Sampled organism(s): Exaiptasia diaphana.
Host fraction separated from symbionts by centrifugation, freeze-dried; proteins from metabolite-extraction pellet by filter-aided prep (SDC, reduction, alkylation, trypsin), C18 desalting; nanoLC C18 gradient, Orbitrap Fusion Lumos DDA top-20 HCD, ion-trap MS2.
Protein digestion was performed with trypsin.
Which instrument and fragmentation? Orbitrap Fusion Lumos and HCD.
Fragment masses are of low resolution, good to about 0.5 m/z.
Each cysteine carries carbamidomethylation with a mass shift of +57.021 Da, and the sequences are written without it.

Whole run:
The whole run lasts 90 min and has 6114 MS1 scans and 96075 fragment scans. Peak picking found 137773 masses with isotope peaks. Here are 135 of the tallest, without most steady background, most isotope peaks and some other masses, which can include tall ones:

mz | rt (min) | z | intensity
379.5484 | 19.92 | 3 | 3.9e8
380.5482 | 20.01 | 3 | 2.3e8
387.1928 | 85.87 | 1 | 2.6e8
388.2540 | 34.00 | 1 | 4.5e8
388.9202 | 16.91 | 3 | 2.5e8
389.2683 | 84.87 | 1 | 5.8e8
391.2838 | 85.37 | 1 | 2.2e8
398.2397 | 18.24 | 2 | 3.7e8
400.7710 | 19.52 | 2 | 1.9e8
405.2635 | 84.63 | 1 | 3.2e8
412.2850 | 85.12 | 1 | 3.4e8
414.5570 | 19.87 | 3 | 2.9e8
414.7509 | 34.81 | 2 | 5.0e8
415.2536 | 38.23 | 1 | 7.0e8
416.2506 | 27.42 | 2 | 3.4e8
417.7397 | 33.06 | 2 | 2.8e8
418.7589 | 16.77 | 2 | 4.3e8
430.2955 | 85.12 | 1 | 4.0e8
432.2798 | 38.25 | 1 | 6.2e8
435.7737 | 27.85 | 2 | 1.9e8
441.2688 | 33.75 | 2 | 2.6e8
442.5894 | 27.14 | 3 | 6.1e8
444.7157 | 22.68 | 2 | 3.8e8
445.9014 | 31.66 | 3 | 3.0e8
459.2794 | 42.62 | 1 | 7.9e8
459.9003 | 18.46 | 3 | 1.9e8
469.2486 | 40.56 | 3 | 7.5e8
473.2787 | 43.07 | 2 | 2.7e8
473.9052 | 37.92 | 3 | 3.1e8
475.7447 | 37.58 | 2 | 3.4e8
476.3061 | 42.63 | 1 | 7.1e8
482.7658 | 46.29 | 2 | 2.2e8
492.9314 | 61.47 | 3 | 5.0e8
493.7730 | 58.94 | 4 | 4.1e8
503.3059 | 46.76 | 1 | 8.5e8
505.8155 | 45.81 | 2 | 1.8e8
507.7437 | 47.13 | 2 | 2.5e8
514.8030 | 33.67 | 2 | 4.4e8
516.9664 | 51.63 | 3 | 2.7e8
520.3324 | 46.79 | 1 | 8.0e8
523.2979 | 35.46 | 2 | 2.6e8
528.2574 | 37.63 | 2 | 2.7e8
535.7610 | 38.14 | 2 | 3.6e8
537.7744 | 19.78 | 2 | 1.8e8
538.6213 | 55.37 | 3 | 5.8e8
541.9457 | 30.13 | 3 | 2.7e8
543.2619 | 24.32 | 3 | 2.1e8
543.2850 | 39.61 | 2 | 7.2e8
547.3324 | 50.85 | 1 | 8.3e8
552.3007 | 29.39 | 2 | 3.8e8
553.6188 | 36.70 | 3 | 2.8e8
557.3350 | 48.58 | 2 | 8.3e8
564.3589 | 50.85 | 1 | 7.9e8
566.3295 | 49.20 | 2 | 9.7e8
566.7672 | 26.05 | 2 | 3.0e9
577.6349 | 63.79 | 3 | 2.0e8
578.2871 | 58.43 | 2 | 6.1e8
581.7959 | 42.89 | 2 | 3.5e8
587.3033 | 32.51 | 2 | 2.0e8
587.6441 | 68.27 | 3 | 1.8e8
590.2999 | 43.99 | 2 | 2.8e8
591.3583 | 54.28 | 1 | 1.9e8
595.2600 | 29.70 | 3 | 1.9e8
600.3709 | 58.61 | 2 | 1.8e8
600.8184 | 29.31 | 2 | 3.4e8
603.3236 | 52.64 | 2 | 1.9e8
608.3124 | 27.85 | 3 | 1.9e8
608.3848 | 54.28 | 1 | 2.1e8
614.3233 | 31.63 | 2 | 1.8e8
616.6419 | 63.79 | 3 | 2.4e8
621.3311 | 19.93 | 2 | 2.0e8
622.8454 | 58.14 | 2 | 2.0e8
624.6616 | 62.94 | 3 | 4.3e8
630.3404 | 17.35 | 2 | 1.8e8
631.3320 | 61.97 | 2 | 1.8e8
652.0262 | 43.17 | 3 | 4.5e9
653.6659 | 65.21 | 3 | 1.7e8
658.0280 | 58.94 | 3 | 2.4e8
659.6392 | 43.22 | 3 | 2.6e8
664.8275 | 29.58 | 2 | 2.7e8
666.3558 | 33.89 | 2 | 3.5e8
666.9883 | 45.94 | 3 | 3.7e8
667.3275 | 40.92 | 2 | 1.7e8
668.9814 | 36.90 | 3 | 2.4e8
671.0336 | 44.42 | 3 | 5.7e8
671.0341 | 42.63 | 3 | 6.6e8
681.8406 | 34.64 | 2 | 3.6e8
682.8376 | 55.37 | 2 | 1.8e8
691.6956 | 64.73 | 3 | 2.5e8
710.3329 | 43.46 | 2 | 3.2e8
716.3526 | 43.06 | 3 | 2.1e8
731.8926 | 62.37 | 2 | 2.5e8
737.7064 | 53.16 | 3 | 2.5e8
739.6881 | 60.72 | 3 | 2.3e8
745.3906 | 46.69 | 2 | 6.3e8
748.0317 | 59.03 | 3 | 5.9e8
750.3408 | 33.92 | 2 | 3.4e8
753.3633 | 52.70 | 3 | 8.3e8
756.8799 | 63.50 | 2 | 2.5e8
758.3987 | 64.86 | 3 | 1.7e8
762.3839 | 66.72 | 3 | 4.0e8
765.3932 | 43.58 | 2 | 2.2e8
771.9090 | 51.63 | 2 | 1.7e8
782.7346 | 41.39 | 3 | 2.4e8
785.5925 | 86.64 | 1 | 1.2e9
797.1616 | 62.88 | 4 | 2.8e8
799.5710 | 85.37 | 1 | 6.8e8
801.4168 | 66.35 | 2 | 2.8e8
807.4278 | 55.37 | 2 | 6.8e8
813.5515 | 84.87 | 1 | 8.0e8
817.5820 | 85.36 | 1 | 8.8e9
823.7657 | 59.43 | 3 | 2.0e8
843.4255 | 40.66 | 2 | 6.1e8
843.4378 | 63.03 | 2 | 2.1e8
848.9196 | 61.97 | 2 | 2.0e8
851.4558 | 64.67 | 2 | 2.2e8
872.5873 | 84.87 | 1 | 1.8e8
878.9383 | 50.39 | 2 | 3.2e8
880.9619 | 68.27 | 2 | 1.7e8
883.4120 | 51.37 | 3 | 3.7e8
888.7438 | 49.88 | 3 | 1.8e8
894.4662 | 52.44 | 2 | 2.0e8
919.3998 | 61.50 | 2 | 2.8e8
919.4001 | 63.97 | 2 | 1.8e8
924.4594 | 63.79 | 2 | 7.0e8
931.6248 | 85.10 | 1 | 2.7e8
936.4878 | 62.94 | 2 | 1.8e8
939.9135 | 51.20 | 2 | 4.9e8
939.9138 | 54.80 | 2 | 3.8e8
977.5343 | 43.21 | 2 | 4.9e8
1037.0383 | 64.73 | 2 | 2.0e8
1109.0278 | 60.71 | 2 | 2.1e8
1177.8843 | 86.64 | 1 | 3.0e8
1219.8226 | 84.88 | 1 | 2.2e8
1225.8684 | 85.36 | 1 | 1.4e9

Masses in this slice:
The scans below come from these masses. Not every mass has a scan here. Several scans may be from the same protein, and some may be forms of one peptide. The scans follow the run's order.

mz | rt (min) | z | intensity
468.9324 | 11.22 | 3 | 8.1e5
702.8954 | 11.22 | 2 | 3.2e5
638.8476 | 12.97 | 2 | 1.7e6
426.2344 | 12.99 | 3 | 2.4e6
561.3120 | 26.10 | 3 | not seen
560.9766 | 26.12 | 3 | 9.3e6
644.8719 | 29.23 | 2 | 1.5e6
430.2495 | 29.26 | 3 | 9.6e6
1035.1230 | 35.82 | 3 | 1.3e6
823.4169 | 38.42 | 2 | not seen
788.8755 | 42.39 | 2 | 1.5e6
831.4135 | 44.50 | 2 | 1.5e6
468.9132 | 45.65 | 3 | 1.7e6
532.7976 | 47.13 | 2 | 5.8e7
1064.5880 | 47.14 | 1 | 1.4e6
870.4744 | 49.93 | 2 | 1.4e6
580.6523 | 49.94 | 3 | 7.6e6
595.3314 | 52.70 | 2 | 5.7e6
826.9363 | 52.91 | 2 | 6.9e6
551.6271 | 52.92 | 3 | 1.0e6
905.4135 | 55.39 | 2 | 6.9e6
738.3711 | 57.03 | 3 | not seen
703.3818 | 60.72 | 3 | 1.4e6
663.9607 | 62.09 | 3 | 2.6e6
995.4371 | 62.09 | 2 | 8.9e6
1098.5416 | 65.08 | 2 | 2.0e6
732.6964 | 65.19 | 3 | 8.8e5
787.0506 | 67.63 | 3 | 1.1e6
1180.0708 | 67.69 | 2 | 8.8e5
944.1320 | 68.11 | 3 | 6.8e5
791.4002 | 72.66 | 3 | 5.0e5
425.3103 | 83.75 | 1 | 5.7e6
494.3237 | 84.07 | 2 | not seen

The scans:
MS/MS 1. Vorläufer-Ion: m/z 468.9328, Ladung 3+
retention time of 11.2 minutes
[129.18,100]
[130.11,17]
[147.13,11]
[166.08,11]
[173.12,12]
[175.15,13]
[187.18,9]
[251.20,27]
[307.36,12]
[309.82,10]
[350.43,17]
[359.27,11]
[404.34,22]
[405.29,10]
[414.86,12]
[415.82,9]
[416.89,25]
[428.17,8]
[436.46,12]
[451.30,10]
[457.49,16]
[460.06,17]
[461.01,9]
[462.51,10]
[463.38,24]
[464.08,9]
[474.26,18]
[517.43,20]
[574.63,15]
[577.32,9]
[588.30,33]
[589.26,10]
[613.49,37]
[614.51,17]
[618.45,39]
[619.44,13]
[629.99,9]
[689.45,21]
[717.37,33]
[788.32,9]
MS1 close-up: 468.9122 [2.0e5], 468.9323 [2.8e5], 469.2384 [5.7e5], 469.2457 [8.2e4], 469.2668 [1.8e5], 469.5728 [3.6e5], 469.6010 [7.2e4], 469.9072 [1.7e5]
Peak annotations:
mz,ion
129.18,y1-H2O+
147.13,y1+
307.36,y6++
414.86,y8++
436.46,b8-H2O++
574.63,y11++
577.32,b5+
613.49,y6+
614.51,y6+ isotope
629.99,b12++ or y12-H2O++
Top candidate: KEFGDSKPLKGAK
Certainty: firm
Source protein: Adenosylhomocysteinase (A0A913XDP4)

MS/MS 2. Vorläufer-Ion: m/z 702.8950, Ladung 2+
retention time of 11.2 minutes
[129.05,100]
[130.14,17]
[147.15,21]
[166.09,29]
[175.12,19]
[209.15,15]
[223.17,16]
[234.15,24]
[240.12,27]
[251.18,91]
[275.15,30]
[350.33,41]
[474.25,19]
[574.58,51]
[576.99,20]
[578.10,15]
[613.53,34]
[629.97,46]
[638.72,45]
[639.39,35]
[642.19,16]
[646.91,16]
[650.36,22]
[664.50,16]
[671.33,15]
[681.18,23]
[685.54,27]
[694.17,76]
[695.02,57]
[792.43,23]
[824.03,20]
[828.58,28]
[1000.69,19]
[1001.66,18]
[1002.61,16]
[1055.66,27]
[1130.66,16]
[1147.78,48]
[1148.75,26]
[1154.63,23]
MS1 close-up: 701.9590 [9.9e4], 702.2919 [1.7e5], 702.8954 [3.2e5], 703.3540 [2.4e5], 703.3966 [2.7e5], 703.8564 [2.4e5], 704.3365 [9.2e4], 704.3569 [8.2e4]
Same neutral mass as scan 1, at another charge and at about the same time. Shared peaks include scan 1's y1+, y6+ and y11++.
Peak annotations:
mz,ion
129.05,y1-H2O+
147.15,y1+
240.12,b2-H2O+
275.15,y3+
574.58,y11++
613.53,y6+
629.97,b12++ or y12-H2O++
638.72,y12++
694.17,precursor-H2O++
792.43,b7+
828.58,y8+
1000.69,y10+
1002.61,b9+
1130.66,b10+
1147.78,y11+
1148.75,y11+ isotope
Top candidate: KEFGDSKPLKGAK
Certainty: firm
Source protein: Adenosylhomocysteinase (A0A913XDP4)

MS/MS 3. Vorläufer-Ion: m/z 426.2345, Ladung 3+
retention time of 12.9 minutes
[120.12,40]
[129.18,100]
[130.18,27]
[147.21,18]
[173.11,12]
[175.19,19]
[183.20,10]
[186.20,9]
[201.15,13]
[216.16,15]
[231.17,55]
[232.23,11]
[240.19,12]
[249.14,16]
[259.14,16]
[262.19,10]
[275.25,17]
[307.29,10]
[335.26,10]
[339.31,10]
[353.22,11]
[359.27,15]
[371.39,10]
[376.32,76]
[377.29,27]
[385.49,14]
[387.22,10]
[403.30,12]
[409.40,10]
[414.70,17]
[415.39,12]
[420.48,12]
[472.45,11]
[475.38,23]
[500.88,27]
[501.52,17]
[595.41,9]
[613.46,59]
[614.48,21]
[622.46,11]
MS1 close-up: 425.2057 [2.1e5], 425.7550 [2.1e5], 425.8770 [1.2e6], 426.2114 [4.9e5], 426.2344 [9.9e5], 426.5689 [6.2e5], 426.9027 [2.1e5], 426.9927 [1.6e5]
Compared with scan 2, the neutral mass is about 128.09 Da lighter. The peaks in common include scan 2's y1+, y3+ and y6+.
Peak annotations:
mz,ion
120.12,imm F
129.18,y1-H2O+
147.21,y1+
201.15,y2-NH3+
249.14,a2+
259.14,b2-H2O+ or y5++
275.25,y3+
307.29,y6++
371.39,y7++
403.30,y4+
420.48,precursor-H2O+++
472.45,y9++
500.88,y10++
613.46,y6+
614.48,y6+ isotope
Top candidate: EFGDSKPLKGAK
Certainty: firm
Source protein: Adenosylhomocysteinase (A0A913XDP4)

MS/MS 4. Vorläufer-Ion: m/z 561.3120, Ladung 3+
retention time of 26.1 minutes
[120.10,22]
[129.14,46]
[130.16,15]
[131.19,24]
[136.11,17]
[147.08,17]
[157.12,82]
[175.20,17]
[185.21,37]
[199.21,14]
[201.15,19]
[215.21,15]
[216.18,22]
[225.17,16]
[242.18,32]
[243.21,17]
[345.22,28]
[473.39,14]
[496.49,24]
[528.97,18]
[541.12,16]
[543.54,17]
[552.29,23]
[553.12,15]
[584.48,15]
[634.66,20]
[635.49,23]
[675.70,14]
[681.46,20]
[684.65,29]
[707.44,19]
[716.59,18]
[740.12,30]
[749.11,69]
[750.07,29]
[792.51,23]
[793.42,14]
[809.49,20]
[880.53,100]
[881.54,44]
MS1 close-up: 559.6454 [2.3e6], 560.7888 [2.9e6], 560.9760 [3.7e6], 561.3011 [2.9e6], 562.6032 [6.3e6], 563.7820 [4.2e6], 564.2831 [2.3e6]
Peak annotations:
mz,ion
129.14,y1-H2O+
147.08,y1+
157.12,a2+
185.21,b2+
345.22,y3+
473.39,y4+
541.12,y9++
584.48,y10++
684.65,y12++
740.12,y13-H2O++
749.11,y13++
Top candidate: AIEVTSHDLIEKPTK as its M+1 isotope
Certainty: firm
Source protein: Endonuclease/exonuclease/phosphatase family domain-containing protein 1 (A0A913XVN5)

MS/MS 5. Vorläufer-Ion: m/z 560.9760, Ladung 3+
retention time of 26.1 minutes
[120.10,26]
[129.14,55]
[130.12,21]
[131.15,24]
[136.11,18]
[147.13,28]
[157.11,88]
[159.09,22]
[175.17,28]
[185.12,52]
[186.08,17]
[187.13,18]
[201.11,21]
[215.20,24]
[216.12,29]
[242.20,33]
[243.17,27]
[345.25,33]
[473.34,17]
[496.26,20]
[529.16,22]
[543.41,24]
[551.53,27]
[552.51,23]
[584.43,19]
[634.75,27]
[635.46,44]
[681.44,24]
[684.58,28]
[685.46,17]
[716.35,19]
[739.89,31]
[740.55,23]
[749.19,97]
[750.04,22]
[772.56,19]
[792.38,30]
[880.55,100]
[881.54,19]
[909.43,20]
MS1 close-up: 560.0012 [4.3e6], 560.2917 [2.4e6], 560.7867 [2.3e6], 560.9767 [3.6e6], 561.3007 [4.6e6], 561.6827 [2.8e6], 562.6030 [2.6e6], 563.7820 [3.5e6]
Peak annotations:
mz,ion
129.14,y1-H2O+
147.13,y1+
157.11,a2+
185.12,b2+
345.25,y3+
473.34,y4+
496.26,b5-H2O+
584.43,y10++ or y5-H2O+
634.75,y11++
684.58,y12++
749.19,y13++
Top candidate: AIEVTSHDLIEKPTK
Certainty: firm
Source protein: Endonuclease/exonuclease/phosphatase family domain-containing protein 1 (A0A913XVN5)

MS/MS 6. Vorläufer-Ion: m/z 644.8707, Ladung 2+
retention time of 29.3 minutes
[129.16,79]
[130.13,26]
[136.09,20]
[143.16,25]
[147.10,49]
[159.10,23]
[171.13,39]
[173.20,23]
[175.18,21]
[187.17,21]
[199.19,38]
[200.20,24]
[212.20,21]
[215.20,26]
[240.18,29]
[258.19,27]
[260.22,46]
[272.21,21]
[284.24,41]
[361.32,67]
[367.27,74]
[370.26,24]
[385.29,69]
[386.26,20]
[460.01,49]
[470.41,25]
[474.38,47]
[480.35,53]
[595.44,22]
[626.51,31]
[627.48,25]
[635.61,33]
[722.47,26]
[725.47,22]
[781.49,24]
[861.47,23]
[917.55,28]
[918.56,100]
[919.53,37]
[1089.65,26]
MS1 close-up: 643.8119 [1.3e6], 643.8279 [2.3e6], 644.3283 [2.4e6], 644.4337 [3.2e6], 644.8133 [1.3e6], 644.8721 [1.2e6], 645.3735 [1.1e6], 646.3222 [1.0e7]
Peak annotations:
mz,ion
129.16,y1-H2O+
143.16,a2+
147.10,y1+
171.13,b2+
240.18,b3-H2O+
258.19,b3+
460.01,y8++
480.35,a5+
595.44,y11++
635.61,precursor-H2O++
781.49,y7+
918.56,y8+
919.53,y8+ isotope
Top candidate: VASLHLDHLGVK
Certainty: firm
Source protein: Adenosylhomocysteinase (A0A913XDP4)

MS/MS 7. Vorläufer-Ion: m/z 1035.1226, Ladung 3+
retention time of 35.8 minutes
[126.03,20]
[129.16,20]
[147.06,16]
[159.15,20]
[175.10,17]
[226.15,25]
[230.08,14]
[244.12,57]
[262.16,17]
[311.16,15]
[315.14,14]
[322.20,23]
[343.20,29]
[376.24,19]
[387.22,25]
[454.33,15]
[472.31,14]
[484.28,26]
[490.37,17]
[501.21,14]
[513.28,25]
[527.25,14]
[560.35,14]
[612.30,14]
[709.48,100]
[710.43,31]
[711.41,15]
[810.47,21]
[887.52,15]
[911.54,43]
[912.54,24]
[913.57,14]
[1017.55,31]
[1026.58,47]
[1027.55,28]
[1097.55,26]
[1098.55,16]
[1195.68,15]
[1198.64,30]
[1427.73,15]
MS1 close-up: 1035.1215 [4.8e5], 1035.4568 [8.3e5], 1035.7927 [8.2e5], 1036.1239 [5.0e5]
Peak annotations:
mz,ion
129.16,y1-H2O+
147.06,y1+ or a2+
175.10,b2+
244.12,b3-H2O+
262.16,b3+
343.20,b4-H2O+
472.31,b5-H2O+
484.28,y4+
490.37,b5+
612.30,y5+
709.48,y6+
710.43,y6+ isotope
810.47,y7+
911.54,y8+
912.54,y8+ isotope
1026.58,y9+
1027.55,y9+ isotope
1097.55,y10+
1098.55,y10+ isotope
1198.64,y11+
1427.73,y13+
Top candidate: SSSVEEQGTQDVQTAENDTADTTPQHEAK
Certainty: good
Source protein: Endonuclease/exonuclease/phosphatase family domain-containing protein 1 (A0A913XVN5)

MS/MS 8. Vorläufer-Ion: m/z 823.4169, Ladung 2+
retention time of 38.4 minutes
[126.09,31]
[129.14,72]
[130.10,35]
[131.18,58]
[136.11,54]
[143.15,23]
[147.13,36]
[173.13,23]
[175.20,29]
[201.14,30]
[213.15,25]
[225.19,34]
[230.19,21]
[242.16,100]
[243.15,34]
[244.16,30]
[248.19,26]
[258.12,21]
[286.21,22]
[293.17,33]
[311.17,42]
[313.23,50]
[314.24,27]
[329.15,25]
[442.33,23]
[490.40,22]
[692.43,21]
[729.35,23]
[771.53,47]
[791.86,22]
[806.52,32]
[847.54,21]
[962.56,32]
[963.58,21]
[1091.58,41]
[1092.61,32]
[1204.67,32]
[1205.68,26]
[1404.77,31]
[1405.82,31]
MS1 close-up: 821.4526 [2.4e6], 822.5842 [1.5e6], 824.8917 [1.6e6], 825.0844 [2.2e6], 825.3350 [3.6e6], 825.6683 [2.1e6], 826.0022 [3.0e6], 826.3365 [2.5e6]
Peak annotations:
mz,ion
129.14,y1-H2O+
147.13,y1+
225.19,b2-NH3+
230.19,y2-H2O+
242.16,b2+
248.19,y2+
313.23,b3+
442.33,b4+
490.40,y4+
729.35,y6-NH3+
847.54,y7+
962.56,y8+
963.58,y8+ isotope
1091.58,y9+
1092.61,y9+ isotope
1204.67,y10+
1205.68,y10+ isotope
1404.77,y12+
1405.82,y12+ isotope
Top candidate: LQAELEDTQQELTK
Certainty: firm
Source protein: Leucine zipper transcription factor-like protein 1 (A0A913Y5W2)

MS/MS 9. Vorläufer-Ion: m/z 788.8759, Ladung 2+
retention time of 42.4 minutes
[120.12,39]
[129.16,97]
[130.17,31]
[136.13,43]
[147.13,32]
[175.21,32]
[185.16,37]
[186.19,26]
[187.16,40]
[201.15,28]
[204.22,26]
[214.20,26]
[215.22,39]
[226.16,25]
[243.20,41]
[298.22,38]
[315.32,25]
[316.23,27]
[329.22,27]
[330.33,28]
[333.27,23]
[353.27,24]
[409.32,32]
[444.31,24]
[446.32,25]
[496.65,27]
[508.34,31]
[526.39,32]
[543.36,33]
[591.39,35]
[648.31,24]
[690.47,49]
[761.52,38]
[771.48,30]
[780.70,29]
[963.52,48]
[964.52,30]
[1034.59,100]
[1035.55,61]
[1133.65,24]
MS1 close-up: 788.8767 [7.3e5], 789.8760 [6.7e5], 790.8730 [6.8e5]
Peak annotations:
mz,ion
129.16,y1-H2O+
147.13,y1+
185.16,b2-NH3+
204.22,y2+
315.32,y3-H2O+
316.23,y3-NH3+
330.33,b3+
333.27,y3+
444.31,b4+
446.32,y4+
526.39,b5-NH3+
543.36,b5+
648.31,y6+
761.52,y7+
780.70,precursor-NH3++
963.52,y9+
964.52,y9+ isotope
1034.59,y10+
1035.55,y10+ isotope
1133.65,y11+
Top candidate: SNQNVASDLSDLEGK
Certainty: firm
Source protein: Leucine zipper transcription factor-like protein 1 (A0A913Y5W2)

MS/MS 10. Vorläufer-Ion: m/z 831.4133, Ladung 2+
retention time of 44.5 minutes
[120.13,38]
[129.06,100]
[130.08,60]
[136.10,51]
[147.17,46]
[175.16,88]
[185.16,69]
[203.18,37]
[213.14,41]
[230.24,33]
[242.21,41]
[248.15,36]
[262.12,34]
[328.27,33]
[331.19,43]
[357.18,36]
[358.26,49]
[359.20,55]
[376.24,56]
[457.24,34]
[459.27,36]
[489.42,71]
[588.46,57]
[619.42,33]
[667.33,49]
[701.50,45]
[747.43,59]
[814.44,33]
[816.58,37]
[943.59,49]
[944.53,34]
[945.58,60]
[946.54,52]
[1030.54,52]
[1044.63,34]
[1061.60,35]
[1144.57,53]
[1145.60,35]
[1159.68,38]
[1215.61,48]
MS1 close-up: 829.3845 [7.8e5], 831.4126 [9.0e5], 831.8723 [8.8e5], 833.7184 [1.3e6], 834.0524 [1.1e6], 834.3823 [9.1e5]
Peak annotations:
mz,ion
147.17,y1+
175.16,a2+
185.16,b2-H2O+
203.18,b2+
242.21,b3-H2O+
248.15,y2+
357.18,b4-NH3+
376.24,y3+
489.42,y4+
588.46,y5+
701.50,y6+
816.58,y7+
945.58,y8+
1044.63,y9+
1159.68,y10+
Top candidate: TTGNEDVEDIVIQTK
Certainty: firm
Source protein: Endonuclease/exonuclease/phosphatase family domain-containing protein 1 (A0A913XVN5)

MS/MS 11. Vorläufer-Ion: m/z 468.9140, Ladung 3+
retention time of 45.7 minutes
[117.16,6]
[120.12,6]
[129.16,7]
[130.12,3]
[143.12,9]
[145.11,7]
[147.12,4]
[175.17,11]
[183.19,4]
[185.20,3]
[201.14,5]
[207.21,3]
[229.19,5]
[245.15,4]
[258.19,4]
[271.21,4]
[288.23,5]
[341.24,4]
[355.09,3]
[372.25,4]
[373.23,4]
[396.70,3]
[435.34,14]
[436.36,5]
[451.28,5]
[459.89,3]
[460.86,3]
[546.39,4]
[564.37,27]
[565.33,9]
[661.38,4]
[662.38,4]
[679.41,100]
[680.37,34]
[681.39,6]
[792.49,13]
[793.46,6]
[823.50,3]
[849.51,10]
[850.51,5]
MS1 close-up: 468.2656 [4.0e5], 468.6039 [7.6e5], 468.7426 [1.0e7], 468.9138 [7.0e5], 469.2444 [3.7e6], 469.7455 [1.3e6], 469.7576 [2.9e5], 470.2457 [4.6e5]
Peak annotations: none
Top candidate: no confident match

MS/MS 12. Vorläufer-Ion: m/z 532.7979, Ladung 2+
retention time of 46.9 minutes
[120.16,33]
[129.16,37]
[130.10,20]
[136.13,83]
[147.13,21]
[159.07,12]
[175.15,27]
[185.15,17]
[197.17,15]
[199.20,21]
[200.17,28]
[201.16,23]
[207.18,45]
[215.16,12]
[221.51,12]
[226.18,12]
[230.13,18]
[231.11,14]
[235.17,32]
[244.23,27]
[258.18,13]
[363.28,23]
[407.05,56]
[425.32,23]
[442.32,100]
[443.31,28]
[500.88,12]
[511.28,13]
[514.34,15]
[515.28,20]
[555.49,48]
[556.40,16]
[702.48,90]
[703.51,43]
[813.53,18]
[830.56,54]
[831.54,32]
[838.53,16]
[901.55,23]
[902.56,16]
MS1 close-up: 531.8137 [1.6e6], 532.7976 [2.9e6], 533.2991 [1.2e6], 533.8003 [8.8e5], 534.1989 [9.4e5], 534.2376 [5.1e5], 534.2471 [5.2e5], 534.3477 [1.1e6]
Peak annotations:
mz,ion
120.16,imm F
175.15,y1+
207.18,a2+
235.17,b2+
363.28,b3+
425.32,y4-NH3+
442.32,y4+
443.31,y4+ isotope
555.49,y5+
556.40,y5+ isotope
702.48,y6+
703.51,y6+ isotope
813.53,y7-NH3+
830.56,y7+
831.54,y7+ isotope
901.55,y8+
902.56,y8+ isotope
Top candidate: YAQFLPGIR
Certainty: firm
Source protein: Adenosylhomocysteinase (A0A913XDP4)

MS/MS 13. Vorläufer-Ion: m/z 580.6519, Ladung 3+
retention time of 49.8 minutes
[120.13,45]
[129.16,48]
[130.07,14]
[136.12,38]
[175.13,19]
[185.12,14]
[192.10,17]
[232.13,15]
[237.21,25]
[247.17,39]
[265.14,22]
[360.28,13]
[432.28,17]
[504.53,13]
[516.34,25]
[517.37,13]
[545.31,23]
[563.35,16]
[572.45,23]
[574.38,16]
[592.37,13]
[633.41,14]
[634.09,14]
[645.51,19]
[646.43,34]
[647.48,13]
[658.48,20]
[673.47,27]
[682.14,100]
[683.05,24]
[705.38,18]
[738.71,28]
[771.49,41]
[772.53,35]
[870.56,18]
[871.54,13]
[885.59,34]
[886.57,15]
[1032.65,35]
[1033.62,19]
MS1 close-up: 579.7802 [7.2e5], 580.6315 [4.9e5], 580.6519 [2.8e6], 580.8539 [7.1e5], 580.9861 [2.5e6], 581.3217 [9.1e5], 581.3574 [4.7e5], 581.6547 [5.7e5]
Peak annotations:
mz,ion
136.12,imm Y
175.13,y1+
232.13,y2+
237.21,a2+
247.17,b2-H2O+
265.14,b2+
360.28,b3-H2O+
432.28,y4+
504.53,y9++
545.31,y5+
633.41,y12++
658.48,y6+
682.14,y13++
705.38,a7+
738.71,y14++
771.49,y7+
870.56,y8+
Top candidate: YTLPSGNHVILLAEGR
Certainty: firm
Source protein: Adenosylhomocysteinase (A0A913XDP4)

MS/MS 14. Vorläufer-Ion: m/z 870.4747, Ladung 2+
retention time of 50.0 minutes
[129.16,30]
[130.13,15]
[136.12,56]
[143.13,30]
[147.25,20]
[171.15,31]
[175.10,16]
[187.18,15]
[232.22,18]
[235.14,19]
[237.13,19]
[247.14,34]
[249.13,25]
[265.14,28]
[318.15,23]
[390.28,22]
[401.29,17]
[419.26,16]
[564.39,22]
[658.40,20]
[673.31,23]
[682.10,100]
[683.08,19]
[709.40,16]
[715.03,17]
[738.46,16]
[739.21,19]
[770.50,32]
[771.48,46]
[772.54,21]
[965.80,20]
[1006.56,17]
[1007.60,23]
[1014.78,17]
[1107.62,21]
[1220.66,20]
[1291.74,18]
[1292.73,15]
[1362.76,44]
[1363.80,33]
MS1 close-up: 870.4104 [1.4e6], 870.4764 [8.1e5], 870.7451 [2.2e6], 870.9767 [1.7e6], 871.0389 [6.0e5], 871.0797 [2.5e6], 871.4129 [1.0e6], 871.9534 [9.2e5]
The same neutral mass as scan 13, at another charge and at about the same time. Recurring here: scan 13's b2+, y1+, y2+, y6+, y7+, y13++ and y14++.
Peak annotations:
mz,ion
175.10,y1+
232.22,y2+
237.13,a2+
247.14,b2-H2O+
265.14,b2+
658.40,y6+
682.10,y13++
738.46,y14++
771.48,y7+
772.54,y7+ isotope
1007.60,y9+
1291.74,b12-NH3+
1292.73,b12-NH3+ isotope
1362.76,y13+
1363.80,y13+ isotope
Top candidate: YTLPSGNHVILLAEGR
Certainty: good
Source protein: Adenosylhomocysteinase (A0A913XDP4)

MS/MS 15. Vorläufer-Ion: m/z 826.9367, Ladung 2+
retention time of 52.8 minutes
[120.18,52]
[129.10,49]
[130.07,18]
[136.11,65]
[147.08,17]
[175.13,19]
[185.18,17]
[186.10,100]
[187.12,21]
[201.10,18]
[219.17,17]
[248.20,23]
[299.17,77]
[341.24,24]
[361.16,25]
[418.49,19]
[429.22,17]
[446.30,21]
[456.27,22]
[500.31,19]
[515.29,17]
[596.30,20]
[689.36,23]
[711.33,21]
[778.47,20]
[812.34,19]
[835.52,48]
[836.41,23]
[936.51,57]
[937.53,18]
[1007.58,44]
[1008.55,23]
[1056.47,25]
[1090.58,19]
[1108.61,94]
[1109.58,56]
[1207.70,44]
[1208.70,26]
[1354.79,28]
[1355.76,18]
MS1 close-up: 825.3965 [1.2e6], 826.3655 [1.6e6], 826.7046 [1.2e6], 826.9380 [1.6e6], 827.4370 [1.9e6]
Peak annotations:
mz,ion
120.18,imm F
129.10,y1-H2O+
147.08,y1+
186.10,b2+
248.20,y2+
299.17,b3+
361.16,y3+
418.49,y8++
429.22,b4-NH3+
446.30,b4+
456.27,y4-H2O+
689.36,a7+
778.47,y7+
835.52,y8+
836.41,y8+ isotope
936.51,y9+
937.53,y9+ isotope
1007.58,y10+
1008.55,y10+ isotope
1090.58,y11-H2O+
1108.61,y11+
1109.58,y11+ isotope
1207.70,y12+
1208.70,y12+ isotope
1354.79,y13+
1355.76,y13+ isotope
Top candidate: ANIFVTATGCSGIITK
Certainty: firm
Source protein: Adenosylhomocysteinase (A0A913XDP4)

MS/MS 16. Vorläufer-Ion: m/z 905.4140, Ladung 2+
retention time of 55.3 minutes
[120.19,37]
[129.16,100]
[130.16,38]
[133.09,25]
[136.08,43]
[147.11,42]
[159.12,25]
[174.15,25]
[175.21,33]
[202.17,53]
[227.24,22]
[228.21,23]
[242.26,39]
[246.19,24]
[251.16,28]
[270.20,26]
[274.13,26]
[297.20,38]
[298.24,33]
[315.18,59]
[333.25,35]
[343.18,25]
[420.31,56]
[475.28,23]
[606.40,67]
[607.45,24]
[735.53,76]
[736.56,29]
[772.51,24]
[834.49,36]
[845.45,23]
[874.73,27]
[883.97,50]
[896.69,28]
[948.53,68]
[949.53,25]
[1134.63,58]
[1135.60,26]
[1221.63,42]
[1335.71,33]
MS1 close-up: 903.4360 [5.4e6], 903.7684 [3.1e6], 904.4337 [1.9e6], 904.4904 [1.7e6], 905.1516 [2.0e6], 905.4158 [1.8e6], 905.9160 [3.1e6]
Peak annotations:
mz,ion
129.16,y1-H2O+
147.11,y1+
159.12,imm W
174.15,a2+
202.17,b2+
228.21,y2-H2O+
246.19,y2+
297.20,b3-H2O+
315.18,b3+
333.25,y3+
420.31,y4+
475.28,b4+
606.40,y5+
607.45,y5+ isotope
735.53,y6+
736.56,y6+ isotope
834.49,y7+
845.45,b7-NH3+
896.69,precursor-H2O++
948.53,y8+
949.53,y8+ isotope
1134.63,y9+
1135.60,y9+ isotope
1221.63,y10+
1335.71,y11+
Top candidate: NSLCNSWNVEWSSVK
Certainty: firm
Source protein: NTR domain-containing protein (A0A913WY47)

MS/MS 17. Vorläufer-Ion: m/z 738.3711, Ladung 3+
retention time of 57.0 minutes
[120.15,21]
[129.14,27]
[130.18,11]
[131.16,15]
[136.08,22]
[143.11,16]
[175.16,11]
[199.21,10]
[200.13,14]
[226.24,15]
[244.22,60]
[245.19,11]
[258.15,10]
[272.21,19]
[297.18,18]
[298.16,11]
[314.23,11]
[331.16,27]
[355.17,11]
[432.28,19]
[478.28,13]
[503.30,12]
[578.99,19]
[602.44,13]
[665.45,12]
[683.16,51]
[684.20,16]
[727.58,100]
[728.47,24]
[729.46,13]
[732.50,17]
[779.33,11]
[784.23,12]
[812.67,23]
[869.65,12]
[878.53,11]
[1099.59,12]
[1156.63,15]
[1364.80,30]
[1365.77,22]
Peak annotations:
mz,ion
120.15,imm F
136.08,imm Y
175.16,y1+
200.13,b2+
297.18,b3-NH3+
314.23,b3+
578.99,y9++
727.58,y12++ or y5+
784.23,y13++
812.67,y14++
1099.59,y8+
1156.63,y9+
Top candidate: QANYLGLPAEGPFKPEYYR
Certainty: good
Source protein: Adenosylhomocysteinase (A0A913XDP4)

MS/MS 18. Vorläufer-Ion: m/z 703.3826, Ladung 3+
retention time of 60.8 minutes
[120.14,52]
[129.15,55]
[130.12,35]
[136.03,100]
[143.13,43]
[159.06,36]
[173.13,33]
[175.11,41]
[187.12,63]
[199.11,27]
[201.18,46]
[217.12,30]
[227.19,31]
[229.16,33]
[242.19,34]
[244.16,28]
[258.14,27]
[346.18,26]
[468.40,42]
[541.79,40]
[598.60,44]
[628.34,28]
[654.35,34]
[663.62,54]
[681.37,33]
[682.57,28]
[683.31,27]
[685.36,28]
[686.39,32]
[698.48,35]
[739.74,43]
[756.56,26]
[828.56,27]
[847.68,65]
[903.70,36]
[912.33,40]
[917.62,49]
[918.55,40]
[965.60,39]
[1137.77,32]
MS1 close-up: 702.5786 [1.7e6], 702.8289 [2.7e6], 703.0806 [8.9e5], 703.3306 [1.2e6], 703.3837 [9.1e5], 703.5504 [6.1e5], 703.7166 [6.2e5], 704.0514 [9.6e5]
Peak annotations:
mz,ion
159.06,a2+
175.11,y1+
187.12,b2+
201.18,y3++
258.14,a3+
346.18,y9+++
683.31,y12++
739.74,y13++
828.56,y7+
847.68,y15++
912.33,y16++
965.60,y8+
1137.77,y10+
Top candidate: GEVESELINTAHTNVLLLR
Certainty: firm
Source protein: Leucine zipper transcription factor-like protein 1 (A0A913Y5W2)

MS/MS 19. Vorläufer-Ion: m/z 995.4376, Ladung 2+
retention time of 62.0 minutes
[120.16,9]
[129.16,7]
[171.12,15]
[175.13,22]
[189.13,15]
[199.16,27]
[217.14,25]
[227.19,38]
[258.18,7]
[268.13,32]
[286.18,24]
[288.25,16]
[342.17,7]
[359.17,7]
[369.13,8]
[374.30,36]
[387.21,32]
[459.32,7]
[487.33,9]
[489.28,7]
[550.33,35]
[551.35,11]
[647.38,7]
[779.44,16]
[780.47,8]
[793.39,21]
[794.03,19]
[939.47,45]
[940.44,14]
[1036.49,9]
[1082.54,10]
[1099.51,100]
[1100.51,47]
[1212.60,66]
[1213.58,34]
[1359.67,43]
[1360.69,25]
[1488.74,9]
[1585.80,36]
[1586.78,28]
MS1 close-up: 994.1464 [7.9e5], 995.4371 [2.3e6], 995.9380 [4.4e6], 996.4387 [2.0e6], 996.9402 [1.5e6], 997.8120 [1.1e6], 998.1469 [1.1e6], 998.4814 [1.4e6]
Peak annotations:
mz,ion
120.16,imm F
175.13,y1+
189.13,a2+
199.16,b2-H2O+
217.14,b2+
286.18,b3-H2O+
288.25,y2+
387.21,b4-H2O+ or y3+
550.33,y4+
551.35,y4+ isotope
647.38,y5-H2O+
779.44,y6+
780.47,y6+ isotope
793.39,y12++
939.47,y7+
940.44,y7+ isotope
1082.54,y8-NH3+
1099.51,y8+
1100.51,y8+ isotope
1212.60,y9+
1213.58,y9+ isotope
1359.67,y10+
1360.69,y10+ isotope
1488.74,y11+
1585.80,y12+
1586.78,y12+ isotope
Top candidate: DTSTPEFLCCNDYVLR
Certainty: firm
Source protein: NTR domain-containing protein (A0A913WY47)

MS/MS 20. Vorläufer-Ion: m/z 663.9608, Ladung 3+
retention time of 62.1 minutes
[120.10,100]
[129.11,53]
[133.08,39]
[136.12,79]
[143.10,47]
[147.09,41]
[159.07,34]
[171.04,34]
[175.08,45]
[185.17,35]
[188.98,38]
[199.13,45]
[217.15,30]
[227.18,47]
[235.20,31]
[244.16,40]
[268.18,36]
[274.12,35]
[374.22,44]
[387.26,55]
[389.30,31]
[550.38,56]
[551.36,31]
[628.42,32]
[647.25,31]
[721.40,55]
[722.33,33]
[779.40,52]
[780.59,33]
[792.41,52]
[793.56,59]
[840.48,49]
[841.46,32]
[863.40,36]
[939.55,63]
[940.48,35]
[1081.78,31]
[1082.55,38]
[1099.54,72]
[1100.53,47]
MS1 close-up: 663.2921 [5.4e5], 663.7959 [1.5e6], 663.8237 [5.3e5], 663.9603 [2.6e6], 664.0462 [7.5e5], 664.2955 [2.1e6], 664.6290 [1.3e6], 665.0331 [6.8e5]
Same neutral mass as scan 19, in a different charge state and at about the same time. The peaks in common include scan 19's b2+, y1+, y4+, y6+, y7+, y8+ and y12++.
Peak annotations:
mz,ion
120.10,imm F
136.12,imm Y
175.08,y1+
199.13,b2-H2O+
217.15,b2+
387.26,y3+
550.38,y4+
779.40,y6+
780.59,y6+ isotope
793.56,y12++
939.55,y7+
940.48,y7+ isotope
1099.54,y8+
1100.53,y8+ isotope
Top candidate: DTSTPEFLCCNDYVLR
Certainty: firm
Source protein: NTR domain-containing protein (A0A913WY47)

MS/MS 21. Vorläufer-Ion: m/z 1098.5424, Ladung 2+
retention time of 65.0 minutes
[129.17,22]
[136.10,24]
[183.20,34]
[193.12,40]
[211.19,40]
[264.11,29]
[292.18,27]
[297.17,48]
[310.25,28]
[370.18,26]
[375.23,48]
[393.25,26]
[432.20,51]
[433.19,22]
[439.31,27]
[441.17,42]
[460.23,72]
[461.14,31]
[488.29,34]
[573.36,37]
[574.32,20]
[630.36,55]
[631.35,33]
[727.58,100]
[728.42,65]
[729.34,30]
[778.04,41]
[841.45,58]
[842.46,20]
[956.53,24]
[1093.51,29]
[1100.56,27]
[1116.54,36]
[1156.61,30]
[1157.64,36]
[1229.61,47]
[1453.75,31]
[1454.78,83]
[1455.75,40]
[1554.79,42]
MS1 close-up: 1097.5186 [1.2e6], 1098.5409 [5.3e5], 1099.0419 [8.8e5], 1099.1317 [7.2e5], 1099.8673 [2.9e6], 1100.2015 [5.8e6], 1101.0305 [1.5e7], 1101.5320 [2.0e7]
Compared with scan 17, the neutral mass is about 17.02 Da lighter. The peaks in common include scan 17's y9+. Moved by the same mass: scan 17's b2+ to 183.20, b3+ to 297.17.
Peak annotations:
mz,ion
136.10,imm Y
183.20,b2+
297.17,b3+
460.23,b4+
461.14,b4+ isotope
573.36,b5+
630.36,y4+ or b6+
727.58,y12++ or y5+
1156.61,y9+
1453.75,y12+
Top candidate: (-17.03)-QANYLGLPAEGPFKPEYYR
Certainty: good
Source protein: Adenosylhomocysteinase (A0A913XDP4)

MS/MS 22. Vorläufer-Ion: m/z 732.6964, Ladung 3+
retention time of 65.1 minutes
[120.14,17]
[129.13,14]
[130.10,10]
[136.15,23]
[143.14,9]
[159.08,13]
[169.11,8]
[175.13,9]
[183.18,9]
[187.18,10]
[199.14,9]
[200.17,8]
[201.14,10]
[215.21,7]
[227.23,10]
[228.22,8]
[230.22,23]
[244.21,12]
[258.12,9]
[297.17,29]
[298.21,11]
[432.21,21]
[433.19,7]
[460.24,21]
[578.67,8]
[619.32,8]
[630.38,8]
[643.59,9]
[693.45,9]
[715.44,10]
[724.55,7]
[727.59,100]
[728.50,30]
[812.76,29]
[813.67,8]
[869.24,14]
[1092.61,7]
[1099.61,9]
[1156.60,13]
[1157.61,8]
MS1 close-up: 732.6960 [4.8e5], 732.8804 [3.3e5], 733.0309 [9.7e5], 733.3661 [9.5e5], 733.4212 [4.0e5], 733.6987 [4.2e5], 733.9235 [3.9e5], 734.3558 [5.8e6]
Same neutral mass as scan 21, in a different charge state and at about the same time. Shared peaks include scan 21's b2+, b3+, b4+ and y9+.
Peak annotations:
mz,ion
120.14,imm F
136.15,imm Y
175.13,y1+
183.18,b2+
297.17,b3+
432.21,a4+
460.24,b4+
578.67,y9++
630.38,y4+ or b6+
643.59,y10++
715.44,a7+
727.59,y12++
812.76,y14++
869.24,y15++
1099.61,y8+
1156.60,y9+
1157.61,y9+ isotope
Top candidate: (-17.03)-QANYLGLPAEGPFKPEYYR
Certainty: firm
Source protein: Adenosylhomocysteinase (A0A913XDP4)

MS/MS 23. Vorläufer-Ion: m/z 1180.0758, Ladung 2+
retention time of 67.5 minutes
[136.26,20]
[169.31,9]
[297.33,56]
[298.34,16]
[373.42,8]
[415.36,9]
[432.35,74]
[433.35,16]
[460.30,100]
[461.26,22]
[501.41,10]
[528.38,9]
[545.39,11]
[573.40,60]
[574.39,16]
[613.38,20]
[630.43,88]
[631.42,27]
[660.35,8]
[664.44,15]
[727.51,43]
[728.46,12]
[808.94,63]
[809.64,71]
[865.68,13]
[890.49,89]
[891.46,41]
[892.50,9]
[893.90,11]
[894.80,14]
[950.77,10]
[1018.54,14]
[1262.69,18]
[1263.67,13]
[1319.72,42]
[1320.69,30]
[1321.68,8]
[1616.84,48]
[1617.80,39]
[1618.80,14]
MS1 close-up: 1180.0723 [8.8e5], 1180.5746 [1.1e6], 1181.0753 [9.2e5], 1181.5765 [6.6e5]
Against scan 21, the neutral mass is about 163.07 Da heavier. The peaks in common include scan 21's b3+, b4+ and b5+. Shifted by that mass: scan 21's y9+ to 1319.72 (y10+ here), y12+ to 1616.84 (y13+ here).
Peak annotations:
mz,ion
136.26,imm Y
297.33,b3+
432.35,a4+
460.30,b4+
461.26,b4+ isotope
501.41,y3+
545.39,a5+
573.40,b5+
574.39,b5+ isotope
613.38,b6-NH3+
630.43,b6+
631.42,b6+ isotope
660.35,y10++
664.44,y4+
808.94,y13++
865.68,y14++
890.49,y6+
891.46,y6+ isotope
893.90,y15++
950.77,y16++
1018.54,y7+
1262.69,y9+
1263.67,y9+ isotope
1319.72,y10+
1320.69,y10+ isotope
1616.84,y13+
1617.80,y13+ isotope
Top candidate: (-17.03)-QANYLGLPAEGPFKPEYYRY
Certainty: firm
Source protein: Adenosylhomocysteinase (A0A913XDP4)

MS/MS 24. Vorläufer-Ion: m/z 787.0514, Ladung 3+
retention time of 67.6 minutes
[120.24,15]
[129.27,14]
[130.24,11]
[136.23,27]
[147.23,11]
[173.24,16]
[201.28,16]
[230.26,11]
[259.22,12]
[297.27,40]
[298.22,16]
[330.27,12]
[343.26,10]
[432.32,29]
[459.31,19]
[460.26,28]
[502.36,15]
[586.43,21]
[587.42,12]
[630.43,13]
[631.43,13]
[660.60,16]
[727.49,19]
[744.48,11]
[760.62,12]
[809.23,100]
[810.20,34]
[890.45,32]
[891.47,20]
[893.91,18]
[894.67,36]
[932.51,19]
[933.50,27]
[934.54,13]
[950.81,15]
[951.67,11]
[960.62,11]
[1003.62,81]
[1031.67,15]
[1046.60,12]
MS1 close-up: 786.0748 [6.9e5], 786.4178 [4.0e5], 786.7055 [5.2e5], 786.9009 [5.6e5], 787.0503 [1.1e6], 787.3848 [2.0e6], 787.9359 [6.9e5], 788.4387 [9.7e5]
Same neutral mass as scan 23, at another charge and at about the same time. Recurring here: scan 23's b3+, b4+, b6+, y6+, y10++, y13++, y15++ and y16++.
Peak annotations:
mz,ion
120.24,imm F
136.23,imm Y
297.27,b3+
432.32,a4+
460.26,b4+
630.43,b6+
660.60,y10++
760.62,y12++
809.23,y13++
890.45,y6+
891.47,y6+ isotope
893.91,y15++
950.81,y16++
Top candidate: (-17.03)-QANYLGLPAEGPFKPEYYRY
Certainty: good
Source protein: Adenosylhomocysteinase (A0A913XDP4)

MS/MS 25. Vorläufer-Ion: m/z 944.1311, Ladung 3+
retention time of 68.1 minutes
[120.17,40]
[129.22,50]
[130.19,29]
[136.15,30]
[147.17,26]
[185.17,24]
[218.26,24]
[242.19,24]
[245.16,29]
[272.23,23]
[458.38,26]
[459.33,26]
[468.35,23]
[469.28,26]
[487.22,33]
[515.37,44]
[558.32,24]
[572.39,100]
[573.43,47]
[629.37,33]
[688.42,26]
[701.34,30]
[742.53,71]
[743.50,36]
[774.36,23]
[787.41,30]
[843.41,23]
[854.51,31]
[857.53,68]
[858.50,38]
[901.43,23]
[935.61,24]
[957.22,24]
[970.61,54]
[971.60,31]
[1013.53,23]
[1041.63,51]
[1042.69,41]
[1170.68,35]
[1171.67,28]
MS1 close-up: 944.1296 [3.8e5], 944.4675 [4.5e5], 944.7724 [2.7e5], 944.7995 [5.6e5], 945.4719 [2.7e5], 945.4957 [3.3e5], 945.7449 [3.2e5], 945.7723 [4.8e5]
Peak annotations:
mz,ion
129.22,y1-H2O+
147.17,y1+
185.17,b2-H2O+
218.26,y2+
515.37,y5+
572.39,y6+
688.42,b6+
742.53,y8+
743.50,y8+ isotope
774.36,b14++
787.41,b7+
857.53,y9+
858.50,y9+ isotope
901.43,b8+
970.61,y10+
971.60,y10+ isotope
1013.53,y20-H2O++
1041.63,y11+
1042.69,y11+ isotope
1170.68,y12+
1171.67,y12+ isotope
Top candidate: DSEKLDVNTATEDELEALDGIGPSLAK
Certainty: firm
Source protein: Endonuclease/exonuclease/phosphatase family domain-containing protein 1 (A0A913XVN5)

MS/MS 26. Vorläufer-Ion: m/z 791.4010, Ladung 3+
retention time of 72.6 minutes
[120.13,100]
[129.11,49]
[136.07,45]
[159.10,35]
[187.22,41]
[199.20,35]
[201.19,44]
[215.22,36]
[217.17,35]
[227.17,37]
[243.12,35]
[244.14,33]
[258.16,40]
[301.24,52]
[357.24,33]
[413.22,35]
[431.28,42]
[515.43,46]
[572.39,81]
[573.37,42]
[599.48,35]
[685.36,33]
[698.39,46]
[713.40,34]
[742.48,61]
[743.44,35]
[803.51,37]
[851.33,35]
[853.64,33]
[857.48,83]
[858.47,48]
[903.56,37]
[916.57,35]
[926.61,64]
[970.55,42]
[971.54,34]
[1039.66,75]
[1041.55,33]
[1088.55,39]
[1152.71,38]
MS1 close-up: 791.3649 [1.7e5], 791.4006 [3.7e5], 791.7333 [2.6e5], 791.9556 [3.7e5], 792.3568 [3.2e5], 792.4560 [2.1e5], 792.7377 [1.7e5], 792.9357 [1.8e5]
Peak annotations:
mz,ion
129.11,y1-H2O+
201.19,a2+
515.43,y5+
572.39,y6+
685.36,y7+
742.48,y8+
743.44,y8+ isotope
857.48,y9+
858.47,y9+ isotope
970.55,y10+
1041.55,y11+
1088.55,b10+
Top candidate: LDVNTATEDELEALDGIGPSLAK as its M+1 isotope
Certainty: good
Source protein: Endonuclease/exonuclease/phosphatase family domain-containing protein 1 (A0A913XVN5)

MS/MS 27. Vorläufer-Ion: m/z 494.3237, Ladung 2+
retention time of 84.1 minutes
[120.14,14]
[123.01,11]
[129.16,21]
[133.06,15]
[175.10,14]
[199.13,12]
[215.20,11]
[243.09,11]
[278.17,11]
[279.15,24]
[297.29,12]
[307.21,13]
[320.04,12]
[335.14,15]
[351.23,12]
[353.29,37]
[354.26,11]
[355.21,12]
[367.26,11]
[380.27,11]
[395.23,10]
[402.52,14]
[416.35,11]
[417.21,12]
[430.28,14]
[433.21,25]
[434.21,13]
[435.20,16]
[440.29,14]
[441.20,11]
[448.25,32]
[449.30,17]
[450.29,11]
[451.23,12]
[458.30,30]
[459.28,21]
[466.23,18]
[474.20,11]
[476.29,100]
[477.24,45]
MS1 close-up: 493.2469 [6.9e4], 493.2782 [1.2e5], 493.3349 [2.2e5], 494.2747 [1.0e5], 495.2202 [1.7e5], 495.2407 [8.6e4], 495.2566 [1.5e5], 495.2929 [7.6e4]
Peak annotations: none
Top candidate: unidentified

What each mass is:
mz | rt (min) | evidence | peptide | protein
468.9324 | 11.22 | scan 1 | KEFGDSKPLKGAK | Adenosylhomocysteinase (A0A913XDP4)
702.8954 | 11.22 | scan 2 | KEFGDSKPLKGAK | Adenosylhomocysteinase (A0A913XDP4)
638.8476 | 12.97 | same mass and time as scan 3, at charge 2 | EFGDSKPLKGAK | Adenosylhomocysteinase (A0A913XDP4)
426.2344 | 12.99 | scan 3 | EFGDSKPLKGAK | Adenosylhomocysteinase (A0A913XDP4)
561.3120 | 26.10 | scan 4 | AIEVTSHDLIEKPTK as its M+1 isotope | Endonuclease/exonuclease/phosphatase family domain-containing protein 1 (A0A913XVN5)
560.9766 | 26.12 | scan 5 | AIEVTSHDLIEKPTK | Endonuclease/exonuclease/phosphatase family domain-containing protein 1 (A0A913XVN5)
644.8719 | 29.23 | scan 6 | VASLHLDHLGVK | Adenosylhomocysteinase (A0A913XDP4)
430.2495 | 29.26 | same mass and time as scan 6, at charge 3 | VASLHLDHLGVK | Adenosylhomocysteinase (A0A913XDP4)
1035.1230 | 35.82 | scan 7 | SSSVEEQGTQDVQTAENDTADTTPQHEAK | Endonuclease/exonuclease/phosphatase family domain-containing protein 1 (A0A913XVN5)
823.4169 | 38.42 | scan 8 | LQAELEDTQQELTK | Leucine zipper transcription factor-like protein 1 (A0A913Y5W2)
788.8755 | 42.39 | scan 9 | SNQNVASDLSDLEGK | Leucine zipper transcription factor-like protein 1 (A0A913Y5W2)
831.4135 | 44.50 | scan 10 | TTGNEDVEDIVIQTK | Endonuclease/exonuclease/phosphatase family domain-containing protein 1 (A0A913XVN5)
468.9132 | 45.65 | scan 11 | not assigned | -
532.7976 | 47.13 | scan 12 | YAQFLPGIR | Adenosylhomocysteinase (A0A913XDP4)
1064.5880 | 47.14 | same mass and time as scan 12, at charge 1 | YAQFLPGIR | Adenosylhomocysteinase (A0A913XDP4)
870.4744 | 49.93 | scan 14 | YTLPSGNHVILLAEGR | Adenosylhomocysteinase (A0A913XDP4)
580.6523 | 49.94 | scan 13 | YTLPSGNHVILLAEGR | Adenosylhomocysteinase (A0A913XDP4)
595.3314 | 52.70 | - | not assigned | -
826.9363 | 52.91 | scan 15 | ANIFVTATGCSGIITK | Adenosylhomocysteinase (A0A913XDP4)
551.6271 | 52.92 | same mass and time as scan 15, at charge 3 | ANIFVTATGCSGIITK | Adenosylhomocysteinase (A0A913XDP4)
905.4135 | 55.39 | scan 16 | NSLCNSWNVEWSSVK | NTR domain-containing protein (A0A913WY47)
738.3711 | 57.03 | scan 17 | QANYLGLPAEGPFKPEYYR | Adenosylhomocysteinase (A0A913XDP4)
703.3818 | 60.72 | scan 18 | GEVESELINTAHTNVLLLR | Leucine zipper transcription factor-like protein 1 (A0A913Y5W2)
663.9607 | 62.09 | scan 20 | DTSTPEFLCCNDYVLR | NTR domain-containing protein (A0A913WY47)
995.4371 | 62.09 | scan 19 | DTSTPEFLCCNDYVLR | NTR domain-containing protein (A0A913WY47)
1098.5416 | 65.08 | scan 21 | (-17.03)-QANYLGLPAEGPFKPEYYR | Adenosylhomocysteinase (A0A913XDP4)
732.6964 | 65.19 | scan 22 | (-17.03)-QANYLGLPAEGPFKPEYYR | Adenosylhomocysteinase (A0A913XDP4)
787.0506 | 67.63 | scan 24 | (-17.03)-QANYLGLPAEGPFKPEYYRY | Adenosylhomocysteinase (A0A913XDP4)
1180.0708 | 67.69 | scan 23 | (-17.03)-QANYLGLPAEGPFKPEYYRY | Adenosylhomocysteinase (A0A913XDP4)
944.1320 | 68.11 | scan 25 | DSEKLDVNTATEDELEALDGIGPSLAK | Endonuclease/exonuclease/phosphatase family domain-containing protein 1 (A0A913XVN5)
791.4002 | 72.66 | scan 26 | LDVNTATEDELEALDGIGPSLAK as its M+1 isotope | Endonuclease/exonuclease/phosphatase family domain-containing protein 1 (A0A913XVN5)
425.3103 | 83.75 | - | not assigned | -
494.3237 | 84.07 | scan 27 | not assigned | -

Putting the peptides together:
- Scans 1, 2, 3, 6, 12, 13, 14, 15, 17, 21, 22, 23 and 24: 8 peptides of Adenosylhomocysteinase (A0A913XDP4). These scans cover residues 39-51, 146-154, 272-287, 330-345, 396-407 and 415-434 of its 434 residues.
- Scans 4, 5, 7, 10, 25 and 26: 5 peptides of Endonuclease/exonuclease/phosphatase family domain-containing protein 1 (A0A913XVN5). These scans cover residues 5-33, 180-206, 376-390 and 560-574 of its 575 residues.
- Scans 8, 9 and 18: 3 peptides of Leucine zipper transcription factor-like protein 1 (A0A913Y5W2). These scans cover residues 66-84, 203-217 and 253-266 of its 302 residues.
- Scans 16, 19 and 20: 2 peptides of NTR domain-containing protein (A0A913WY47). These scans cover residues 27-42 and 122-136 of its 175 residues.